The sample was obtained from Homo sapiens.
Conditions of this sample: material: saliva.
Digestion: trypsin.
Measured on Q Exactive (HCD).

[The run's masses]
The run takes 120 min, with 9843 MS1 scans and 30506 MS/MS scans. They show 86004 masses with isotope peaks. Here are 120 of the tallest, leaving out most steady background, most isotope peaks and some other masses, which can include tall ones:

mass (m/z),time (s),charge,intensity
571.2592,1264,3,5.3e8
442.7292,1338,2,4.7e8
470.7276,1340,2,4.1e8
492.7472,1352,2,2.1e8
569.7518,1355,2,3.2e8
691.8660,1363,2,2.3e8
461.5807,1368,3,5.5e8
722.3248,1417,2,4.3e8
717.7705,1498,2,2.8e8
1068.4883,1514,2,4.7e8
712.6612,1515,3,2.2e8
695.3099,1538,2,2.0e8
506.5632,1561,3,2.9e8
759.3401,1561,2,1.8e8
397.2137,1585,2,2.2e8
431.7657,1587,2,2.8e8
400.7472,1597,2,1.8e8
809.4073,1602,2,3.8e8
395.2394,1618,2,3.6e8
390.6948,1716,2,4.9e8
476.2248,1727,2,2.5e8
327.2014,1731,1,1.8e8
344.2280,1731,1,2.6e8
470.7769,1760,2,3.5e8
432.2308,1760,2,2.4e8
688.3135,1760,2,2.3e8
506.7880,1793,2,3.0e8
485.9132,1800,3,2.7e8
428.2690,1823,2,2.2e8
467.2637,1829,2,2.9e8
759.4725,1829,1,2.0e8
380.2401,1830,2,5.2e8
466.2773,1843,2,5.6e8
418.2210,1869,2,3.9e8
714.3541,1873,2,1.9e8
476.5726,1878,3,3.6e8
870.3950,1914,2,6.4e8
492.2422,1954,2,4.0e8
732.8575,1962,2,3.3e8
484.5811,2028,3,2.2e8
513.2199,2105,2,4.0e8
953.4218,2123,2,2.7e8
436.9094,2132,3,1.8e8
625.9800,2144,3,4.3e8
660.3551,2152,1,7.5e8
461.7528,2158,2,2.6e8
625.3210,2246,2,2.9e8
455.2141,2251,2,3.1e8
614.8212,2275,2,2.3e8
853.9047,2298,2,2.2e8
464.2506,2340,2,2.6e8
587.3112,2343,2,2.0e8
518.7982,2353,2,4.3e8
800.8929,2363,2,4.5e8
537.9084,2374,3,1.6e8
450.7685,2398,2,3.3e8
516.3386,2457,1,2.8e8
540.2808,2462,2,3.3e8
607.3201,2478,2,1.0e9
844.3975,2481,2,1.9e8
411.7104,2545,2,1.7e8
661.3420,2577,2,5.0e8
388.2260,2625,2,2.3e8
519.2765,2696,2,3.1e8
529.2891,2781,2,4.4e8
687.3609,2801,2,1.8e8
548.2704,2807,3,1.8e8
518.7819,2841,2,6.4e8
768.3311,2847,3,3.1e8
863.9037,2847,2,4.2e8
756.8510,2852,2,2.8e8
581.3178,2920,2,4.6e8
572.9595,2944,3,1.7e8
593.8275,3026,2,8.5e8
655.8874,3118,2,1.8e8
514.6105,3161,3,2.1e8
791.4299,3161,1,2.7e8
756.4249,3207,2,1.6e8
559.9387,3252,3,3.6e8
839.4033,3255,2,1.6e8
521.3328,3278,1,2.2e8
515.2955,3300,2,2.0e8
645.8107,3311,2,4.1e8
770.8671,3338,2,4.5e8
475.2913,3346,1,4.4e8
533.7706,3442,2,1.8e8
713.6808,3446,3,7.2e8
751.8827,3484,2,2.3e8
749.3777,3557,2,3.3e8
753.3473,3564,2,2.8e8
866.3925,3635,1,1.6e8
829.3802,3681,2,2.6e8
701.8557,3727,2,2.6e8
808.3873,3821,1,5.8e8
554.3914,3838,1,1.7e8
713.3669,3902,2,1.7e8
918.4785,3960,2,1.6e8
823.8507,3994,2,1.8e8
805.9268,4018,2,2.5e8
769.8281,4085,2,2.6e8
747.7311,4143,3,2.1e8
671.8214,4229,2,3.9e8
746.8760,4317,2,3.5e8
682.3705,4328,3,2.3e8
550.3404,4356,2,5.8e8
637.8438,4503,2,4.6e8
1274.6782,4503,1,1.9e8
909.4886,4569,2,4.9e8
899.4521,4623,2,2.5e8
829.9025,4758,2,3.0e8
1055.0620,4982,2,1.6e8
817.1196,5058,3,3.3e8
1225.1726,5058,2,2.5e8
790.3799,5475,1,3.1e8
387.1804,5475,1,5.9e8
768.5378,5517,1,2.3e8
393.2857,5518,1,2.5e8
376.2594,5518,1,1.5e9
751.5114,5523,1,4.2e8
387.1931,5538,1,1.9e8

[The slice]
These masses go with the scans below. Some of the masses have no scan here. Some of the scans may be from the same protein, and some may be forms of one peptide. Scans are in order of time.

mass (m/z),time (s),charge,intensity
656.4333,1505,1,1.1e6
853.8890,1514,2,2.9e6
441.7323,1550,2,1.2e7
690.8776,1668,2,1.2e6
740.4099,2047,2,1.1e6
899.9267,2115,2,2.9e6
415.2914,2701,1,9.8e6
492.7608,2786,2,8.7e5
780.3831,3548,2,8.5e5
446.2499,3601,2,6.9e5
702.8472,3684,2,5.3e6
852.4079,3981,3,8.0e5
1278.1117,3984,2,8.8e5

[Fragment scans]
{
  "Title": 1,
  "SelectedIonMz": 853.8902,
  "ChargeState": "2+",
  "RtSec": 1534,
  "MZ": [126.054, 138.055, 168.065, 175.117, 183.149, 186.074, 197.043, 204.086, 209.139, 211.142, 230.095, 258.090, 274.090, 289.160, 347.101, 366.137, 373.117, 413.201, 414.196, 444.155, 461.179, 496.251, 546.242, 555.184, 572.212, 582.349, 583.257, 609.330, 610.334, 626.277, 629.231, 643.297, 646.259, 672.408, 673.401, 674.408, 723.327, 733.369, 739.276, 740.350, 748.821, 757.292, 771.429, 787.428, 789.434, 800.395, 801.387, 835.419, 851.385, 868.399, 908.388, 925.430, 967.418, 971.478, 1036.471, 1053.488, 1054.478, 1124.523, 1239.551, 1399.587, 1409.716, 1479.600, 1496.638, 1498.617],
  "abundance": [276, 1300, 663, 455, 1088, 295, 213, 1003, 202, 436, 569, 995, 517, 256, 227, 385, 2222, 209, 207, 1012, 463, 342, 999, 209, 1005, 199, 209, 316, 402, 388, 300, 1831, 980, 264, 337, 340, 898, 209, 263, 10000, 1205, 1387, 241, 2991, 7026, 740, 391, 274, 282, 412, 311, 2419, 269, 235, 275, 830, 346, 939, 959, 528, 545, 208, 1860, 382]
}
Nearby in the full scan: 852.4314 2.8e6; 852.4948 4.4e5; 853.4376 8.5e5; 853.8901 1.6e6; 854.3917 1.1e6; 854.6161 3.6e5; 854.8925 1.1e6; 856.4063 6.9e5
Leading candidate: unidentified

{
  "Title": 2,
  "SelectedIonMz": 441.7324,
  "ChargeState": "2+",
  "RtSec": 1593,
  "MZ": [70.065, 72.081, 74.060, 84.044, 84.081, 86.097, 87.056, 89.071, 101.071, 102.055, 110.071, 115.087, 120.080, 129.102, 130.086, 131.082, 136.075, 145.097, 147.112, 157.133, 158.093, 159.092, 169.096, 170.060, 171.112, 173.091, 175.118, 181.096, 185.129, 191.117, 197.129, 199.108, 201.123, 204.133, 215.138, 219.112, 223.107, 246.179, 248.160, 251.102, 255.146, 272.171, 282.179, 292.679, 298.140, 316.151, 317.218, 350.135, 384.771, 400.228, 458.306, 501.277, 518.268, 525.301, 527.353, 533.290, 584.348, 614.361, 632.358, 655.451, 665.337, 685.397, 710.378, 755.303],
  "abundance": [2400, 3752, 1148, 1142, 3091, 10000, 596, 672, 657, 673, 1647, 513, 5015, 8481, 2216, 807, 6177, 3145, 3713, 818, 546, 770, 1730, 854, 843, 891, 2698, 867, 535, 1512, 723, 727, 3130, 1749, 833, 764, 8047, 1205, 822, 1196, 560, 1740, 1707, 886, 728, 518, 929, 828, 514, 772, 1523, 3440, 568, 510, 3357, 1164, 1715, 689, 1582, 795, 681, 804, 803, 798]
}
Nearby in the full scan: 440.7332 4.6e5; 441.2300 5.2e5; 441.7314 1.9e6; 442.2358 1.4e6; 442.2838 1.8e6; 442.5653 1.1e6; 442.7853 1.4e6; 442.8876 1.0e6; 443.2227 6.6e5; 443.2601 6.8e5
Leading candidate: TASDFITK
Confidence: 0.85
Next best: another sequence or form - 0.15
From: Gelsolin (GSN, P06396)
Fragment assignments:
147.112 y1
248.160 y2
710.378 y6
173.091 b2
129.102 y1-H2O
130.086 y1-NH3
74.060 a1
145.097 a2
350.135 internal SDF
84.081 imm K-NH3
86.097 imm L/I
120.080 imm F

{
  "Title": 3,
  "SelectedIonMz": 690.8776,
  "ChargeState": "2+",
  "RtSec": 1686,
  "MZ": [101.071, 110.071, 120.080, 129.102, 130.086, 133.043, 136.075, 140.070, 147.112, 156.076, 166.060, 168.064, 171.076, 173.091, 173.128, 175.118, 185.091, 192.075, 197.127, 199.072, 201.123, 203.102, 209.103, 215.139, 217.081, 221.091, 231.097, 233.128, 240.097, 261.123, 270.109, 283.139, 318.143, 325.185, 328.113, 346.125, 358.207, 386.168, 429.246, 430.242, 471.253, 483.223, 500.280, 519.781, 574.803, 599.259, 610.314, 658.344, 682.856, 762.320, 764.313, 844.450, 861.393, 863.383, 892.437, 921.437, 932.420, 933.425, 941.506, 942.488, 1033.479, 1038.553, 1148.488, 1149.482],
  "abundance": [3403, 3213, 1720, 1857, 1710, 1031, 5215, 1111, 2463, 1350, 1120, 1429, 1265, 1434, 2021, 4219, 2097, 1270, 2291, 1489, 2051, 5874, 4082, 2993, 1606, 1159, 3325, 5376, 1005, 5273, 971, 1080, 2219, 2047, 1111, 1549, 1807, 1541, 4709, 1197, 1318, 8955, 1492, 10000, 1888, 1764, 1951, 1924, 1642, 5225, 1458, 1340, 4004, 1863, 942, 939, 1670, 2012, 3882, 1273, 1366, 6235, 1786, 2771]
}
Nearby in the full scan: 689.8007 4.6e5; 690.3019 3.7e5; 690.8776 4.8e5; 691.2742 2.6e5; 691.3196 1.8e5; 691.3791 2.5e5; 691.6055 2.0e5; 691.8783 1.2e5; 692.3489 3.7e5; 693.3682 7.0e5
Leading candidate: LTQPPSVSAAPGQK
Confidence: 0.99
Next best: n/a
From: Immunoglobulin lambda variable 1-51 (IGLV1-51, P01701)
Fragment assignments:
147.112 y1
429.246 y4
500.280 y5
658.344 y7
844.450 y9
941.506 y10
471.253 y10^2+
1038.553 y11
519.781 y11^2+
215.139 b2
129.102 y1-H2O
130.086 y1-NH3
574.803 y12-H2O^2+
197.127 b2-H2O
325.185 b3-H2O
283.139 internal PGQ
101.071 imm Q

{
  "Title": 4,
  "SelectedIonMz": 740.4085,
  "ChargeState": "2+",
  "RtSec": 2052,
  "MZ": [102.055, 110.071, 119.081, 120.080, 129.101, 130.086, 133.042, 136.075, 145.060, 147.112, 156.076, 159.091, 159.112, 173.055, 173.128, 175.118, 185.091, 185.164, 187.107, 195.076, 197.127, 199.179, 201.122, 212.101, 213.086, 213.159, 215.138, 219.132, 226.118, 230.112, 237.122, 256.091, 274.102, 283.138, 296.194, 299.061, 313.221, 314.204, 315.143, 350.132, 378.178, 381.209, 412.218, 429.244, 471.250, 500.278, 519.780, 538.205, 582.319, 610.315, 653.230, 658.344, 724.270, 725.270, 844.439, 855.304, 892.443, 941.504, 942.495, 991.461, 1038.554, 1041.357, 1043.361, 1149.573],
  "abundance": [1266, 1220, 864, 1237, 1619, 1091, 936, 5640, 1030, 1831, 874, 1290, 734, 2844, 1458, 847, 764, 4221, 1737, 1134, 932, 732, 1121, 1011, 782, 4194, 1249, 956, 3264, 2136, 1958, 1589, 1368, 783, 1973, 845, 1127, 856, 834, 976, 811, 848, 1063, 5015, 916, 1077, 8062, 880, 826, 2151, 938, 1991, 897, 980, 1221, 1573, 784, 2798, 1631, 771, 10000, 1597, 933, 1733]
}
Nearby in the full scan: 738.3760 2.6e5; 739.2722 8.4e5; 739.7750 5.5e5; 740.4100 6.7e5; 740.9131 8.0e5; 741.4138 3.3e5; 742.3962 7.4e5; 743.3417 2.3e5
Compared with scan 3, this peptide measures about 99.06 Da heavier. The peaks in common include that scan's y4, y5, y7, y9, y10, y10^2+, y11 and y11^2+. Shifted by that mass: that scan's b2 to 314.204 (b3 here).
Leading candidate: VLTQPPSVSAAPGQK
Confidence: 0.99
Next best: n/a
From: Immunoglobulin lambda variable 1-51 (IGLV1-51, P01701)
Fragment assignments:
147.112 y1
429.244 y4
500.278 y5
658.344 y7
844.439 y9
941.504 y10
471.250 y10^2+
1038.554 y11
519.780 y11^2+
213.159 b2
314.204 b3
129.101 y1-H2O
130.086 y1-NH3
412.218 y4-NH3
1149.573 y12-NH3
296.194 b3-H2O
185.164 a2
159.112 internal SV-CO
185.091 internal PS
187.107 internal SV
197.127 internal LT-H2O
212.101 internal TQ-H2O
215.138 internal LT
226.118 internal QP
230.112 internal TQ
283.138 internal PGQ
381.209 internal PPSV

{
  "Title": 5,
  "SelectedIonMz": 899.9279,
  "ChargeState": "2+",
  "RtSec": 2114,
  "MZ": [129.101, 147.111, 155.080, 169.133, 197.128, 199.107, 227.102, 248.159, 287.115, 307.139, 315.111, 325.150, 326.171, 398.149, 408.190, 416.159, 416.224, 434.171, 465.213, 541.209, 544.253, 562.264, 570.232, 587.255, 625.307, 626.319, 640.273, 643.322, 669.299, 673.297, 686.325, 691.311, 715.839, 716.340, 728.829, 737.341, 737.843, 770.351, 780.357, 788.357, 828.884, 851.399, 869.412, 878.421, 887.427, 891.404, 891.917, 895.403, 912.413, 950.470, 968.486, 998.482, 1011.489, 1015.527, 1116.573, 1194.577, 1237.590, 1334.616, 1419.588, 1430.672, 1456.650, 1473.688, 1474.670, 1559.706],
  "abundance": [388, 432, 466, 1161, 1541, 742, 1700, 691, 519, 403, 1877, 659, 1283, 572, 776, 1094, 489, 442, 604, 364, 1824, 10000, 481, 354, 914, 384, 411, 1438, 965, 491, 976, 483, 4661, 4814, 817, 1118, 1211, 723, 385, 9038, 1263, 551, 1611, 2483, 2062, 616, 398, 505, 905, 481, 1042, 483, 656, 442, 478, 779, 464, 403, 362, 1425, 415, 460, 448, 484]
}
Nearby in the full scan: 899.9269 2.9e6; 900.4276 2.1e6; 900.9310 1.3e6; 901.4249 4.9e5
Leading candidate: no reliable match

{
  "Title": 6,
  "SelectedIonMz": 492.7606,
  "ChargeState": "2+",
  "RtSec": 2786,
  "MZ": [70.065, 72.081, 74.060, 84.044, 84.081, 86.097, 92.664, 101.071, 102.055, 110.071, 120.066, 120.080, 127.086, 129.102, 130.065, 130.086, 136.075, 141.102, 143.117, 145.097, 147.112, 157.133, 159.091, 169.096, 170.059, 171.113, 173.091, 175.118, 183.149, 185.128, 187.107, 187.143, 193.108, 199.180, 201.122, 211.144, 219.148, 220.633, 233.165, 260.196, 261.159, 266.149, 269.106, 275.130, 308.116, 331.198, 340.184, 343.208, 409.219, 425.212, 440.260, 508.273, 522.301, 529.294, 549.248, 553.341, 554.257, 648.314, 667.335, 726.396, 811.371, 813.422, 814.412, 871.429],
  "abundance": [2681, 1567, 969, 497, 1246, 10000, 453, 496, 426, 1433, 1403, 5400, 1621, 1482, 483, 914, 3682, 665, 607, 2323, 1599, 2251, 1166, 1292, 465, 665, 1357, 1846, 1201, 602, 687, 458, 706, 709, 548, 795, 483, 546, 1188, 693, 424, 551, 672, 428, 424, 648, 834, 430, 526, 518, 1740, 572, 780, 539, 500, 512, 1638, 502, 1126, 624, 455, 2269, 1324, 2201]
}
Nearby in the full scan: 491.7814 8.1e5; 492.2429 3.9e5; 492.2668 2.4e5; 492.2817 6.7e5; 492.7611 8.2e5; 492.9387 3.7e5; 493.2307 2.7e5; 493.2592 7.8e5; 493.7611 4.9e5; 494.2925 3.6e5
Leading candidate: IGFIESYR
Confidence: 0.90
Next best: n/a
From: Dipeptidyl peptidase 3 (DPP3, Q9NY33)
Fragment assignments:
175.118 y1
425.212 y3
554.257 y4
667.335 y5
814.412 y6
871.429 y7
171.113 b2
143.117 a2
84.044 imm E-H2O
86.097 imm L/I
102.055 imm E
120.080 imm F
136.075 imm Y

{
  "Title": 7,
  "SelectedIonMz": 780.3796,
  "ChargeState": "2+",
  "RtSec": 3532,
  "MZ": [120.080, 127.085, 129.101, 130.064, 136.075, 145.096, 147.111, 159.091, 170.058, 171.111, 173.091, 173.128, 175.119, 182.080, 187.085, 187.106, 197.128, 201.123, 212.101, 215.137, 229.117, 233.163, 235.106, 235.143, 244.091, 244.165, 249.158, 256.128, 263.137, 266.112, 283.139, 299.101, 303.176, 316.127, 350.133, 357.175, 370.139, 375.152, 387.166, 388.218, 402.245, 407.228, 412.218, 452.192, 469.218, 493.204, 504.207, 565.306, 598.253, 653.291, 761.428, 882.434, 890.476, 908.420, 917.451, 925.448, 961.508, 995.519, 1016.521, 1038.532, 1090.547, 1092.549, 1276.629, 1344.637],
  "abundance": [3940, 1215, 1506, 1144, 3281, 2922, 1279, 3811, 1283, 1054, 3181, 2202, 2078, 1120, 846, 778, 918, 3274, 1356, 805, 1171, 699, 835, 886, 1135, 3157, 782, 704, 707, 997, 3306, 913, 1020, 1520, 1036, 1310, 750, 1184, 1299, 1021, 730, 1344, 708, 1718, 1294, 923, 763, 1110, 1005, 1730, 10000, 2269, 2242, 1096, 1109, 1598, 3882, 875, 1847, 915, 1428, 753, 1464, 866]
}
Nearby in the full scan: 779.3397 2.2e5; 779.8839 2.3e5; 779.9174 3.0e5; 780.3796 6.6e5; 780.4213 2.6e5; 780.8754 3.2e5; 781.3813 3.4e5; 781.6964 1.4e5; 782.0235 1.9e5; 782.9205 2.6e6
Relative to scan 2, the neutral mass is about 677.29 Da heavier. The peaks in common include scan 2's b2 and y1. Moved by the same mass: scan 2's y2 to 925.448 (y7 here).
Leading candidate: TASDFITK[+43.0058]MDYPK
Confidence: 0.90
Next best: n/a
From: Gelsolin (GSN, P06396)
Fragment assignments:
147.111 y1
244.165 y2
407.228 y3
653.291 y5
925.448 y7
1038.532 y8
173.091 b2
375.152 b4
129.101 y1-H2O
908.420 y7-NH3
504.207 b5-H2O
145.096 a2
350.133 internal SDF
120.080 imm F
136.075 imm Y

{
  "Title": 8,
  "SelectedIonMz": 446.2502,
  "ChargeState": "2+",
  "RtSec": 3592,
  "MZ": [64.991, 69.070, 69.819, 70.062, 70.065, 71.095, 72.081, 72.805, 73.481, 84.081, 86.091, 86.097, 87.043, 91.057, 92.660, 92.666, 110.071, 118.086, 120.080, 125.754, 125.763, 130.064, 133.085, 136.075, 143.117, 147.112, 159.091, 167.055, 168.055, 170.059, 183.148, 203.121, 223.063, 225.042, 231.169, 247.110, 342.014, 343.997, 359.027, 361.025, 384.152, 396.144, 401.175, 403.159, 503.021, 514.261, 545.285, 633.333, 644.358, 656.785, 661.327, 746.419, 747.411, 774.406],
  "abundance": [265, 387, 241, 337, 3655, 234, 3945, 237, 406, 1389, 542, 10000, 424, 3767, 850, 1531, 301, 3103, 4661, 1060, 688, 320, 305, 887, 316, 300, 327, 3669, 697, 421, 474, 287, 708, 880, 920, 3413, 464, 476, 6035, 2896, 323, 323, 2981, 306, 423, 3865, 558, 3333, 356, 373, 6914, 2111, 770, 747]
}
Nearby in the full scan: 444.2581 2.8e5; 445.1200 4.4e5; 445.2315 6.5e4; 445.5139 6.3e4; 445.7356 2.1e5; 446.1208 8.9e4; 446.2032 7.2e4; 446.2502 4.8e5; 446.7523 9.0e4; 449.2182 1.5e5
Leading candidate: REDLFIV
Confidence: 0.80
Next best: another sequence or form - 0.20
From: Aldo-keto reductase family 1 member B10 (AKR1B10, O60218) (or a close relative), if the peptide is right
Fragment assignments:
118.086 y1
231.169 y2
401.175 b3
514.261 b4
661.327 b5
774.406 b6
384.152 b3-NH3
633.333 a5
746.419 a6
72.081 imm V
86.097 imm L/I
120.080 imm F

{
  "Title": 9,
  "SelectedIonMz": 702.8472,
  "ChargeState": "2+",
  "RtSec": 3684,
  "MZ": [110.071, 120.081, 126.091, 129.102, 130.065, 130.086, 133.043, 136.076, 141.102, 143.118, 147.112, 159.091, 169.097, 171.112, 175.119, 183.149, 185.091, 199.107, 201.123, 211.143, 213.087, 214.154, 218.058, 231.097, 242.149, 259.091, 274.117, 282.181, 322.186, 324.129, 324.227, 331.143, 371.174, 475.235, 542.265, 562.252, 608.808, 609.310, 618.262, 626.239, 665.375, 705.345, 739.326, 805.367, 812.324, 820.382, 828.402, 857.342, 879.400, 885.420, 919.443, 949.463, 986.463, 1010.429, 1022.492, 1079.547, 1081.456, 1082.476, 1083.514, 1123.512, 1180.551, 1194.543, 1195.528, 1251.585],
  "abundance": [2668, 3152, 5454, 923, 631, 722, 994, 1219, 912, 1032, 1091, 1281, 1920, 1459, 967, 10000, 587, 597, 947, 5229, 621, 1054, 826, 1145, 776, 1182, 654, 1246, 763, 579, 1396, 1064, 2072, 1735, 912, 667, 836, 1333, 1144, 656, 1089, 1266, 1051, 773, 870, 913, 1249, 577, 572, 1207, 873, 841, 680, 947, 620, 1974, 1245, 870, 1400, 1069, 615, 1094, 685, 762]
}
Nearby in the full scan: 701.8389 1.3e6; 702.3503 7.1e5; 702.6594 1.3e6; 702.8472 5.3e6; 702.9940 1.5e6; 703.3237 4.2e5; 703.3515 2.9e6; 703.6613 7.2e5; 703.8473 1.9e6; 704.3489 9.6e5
Leading candidate: IPMNPNTDDLFK
Confidence: 0.35
Next best: another sequence or form - 0.65
From: Plastin-3 (PLS3, P13797), if the peptide is right
Fragment assignments:
147.112 y1
949.463 y8
475.235 y8^2+
1194.543 y10
211.143 b2
129.102 y1-H2O
130.086 y1-NH3
183.149 a2
120.081 imm F

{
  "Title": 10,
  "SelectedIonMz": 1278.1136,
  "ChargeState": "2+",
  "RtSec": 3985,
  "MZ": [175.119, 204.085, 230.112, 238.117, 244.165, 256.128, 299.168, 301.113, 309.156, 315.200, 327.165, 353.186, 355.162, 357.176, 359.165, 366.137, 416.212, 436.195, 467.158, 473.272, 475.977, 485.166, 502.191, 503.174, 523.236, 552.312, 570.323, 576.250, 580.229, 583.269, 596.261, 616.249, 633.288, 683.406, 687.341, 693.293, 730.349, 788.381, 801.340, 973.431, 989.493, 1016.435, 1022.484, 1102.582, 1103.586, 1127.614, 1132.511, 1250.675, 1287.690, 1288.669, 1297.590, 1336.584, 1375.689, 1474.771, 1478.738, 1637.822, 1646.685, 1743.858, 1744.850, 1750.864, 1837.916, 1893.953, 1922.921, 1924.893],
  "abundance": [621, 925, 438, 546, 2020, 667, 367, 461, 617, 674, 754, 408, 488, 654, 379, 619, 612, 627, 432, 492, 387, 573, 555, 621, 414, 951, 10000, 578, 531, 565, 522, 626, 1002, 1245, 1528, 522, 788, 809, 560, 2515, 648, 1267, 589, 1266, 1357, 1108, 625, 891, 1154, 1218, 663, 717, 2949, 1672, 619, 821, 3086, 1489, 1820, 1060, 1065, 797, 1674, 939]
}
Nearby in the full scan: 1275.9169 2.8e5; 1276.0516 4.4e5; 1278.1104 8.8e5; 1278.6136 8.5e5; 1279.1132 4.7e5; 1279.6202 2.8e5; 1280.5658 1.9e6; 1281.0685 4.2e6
Leading candidate: SGSSSNIGNNYVSWYQQLPGTAPK
Confidence: 0.90
Next best: n/a
From: Immunoglobulin lambda variable 1-51 (IGLV1-51, P01701)
Fragment assignments:
244.165 y2
315.200 y3
473.272 y5
570.323 y6
683.406 y7
1102.582 y10
1288.669 y11
1375.689 y12
1474.771 y13
1637.822 y14
1922.921 y17
633.288 b7
552.312 y6-H2O
301.113 b4-H2O
502.191 b6-H2O
503.174 b6-NH3
616.249 b7-NH3
230.112 internal GTA
238.117 internal PGT-H2O
256.128 internal PGT
327.165 internal PGTA
1103.586 y10 13C

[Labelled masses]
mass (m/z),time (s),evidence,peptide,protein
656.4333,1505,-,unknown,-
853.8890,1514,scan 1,unknown,-
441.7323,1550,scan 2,TASDFITK,GSN
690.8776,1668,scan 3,LTQPPSVSAAPGQK,IGLV1-51
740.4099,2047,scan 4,VLTQPPSVSAAPGQK,IGLV1-51
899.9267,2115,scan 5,unknown,-
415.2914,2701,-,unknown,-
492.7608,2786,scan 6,IGFIESYR,DPP3
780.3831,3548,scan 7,TASDFITK[+43.0058]MDYPK,GSN
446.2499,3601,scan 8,REDLFIV (uncertain),"AKR1B10 (or a close relative), if the peptide is right"
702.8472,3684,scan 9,IPMNPNTDDLFK (only a guess),"PLS3, if the peptide is right"
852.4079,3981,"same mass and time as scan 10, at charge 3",SGSSSNIGNNYVSWYQQLPGTAPK,IGLV1-51
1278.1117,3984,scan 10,SGSSSNIGNNYVSWYQQLPGTAPK,IGLV1-51

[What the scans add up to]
- Scans 2 and 7: 2 peptides of Gelsolin (GSN, P06396). These scans cover residues 361-373 of its 782 residues.
- Scans 3, 4 and 10: 3 peptides of Immunoglobulin lambda variable 1-51 (IGLV1-51, P01701). These scans cover residues 22-36 and 42-65 of its 117 residues.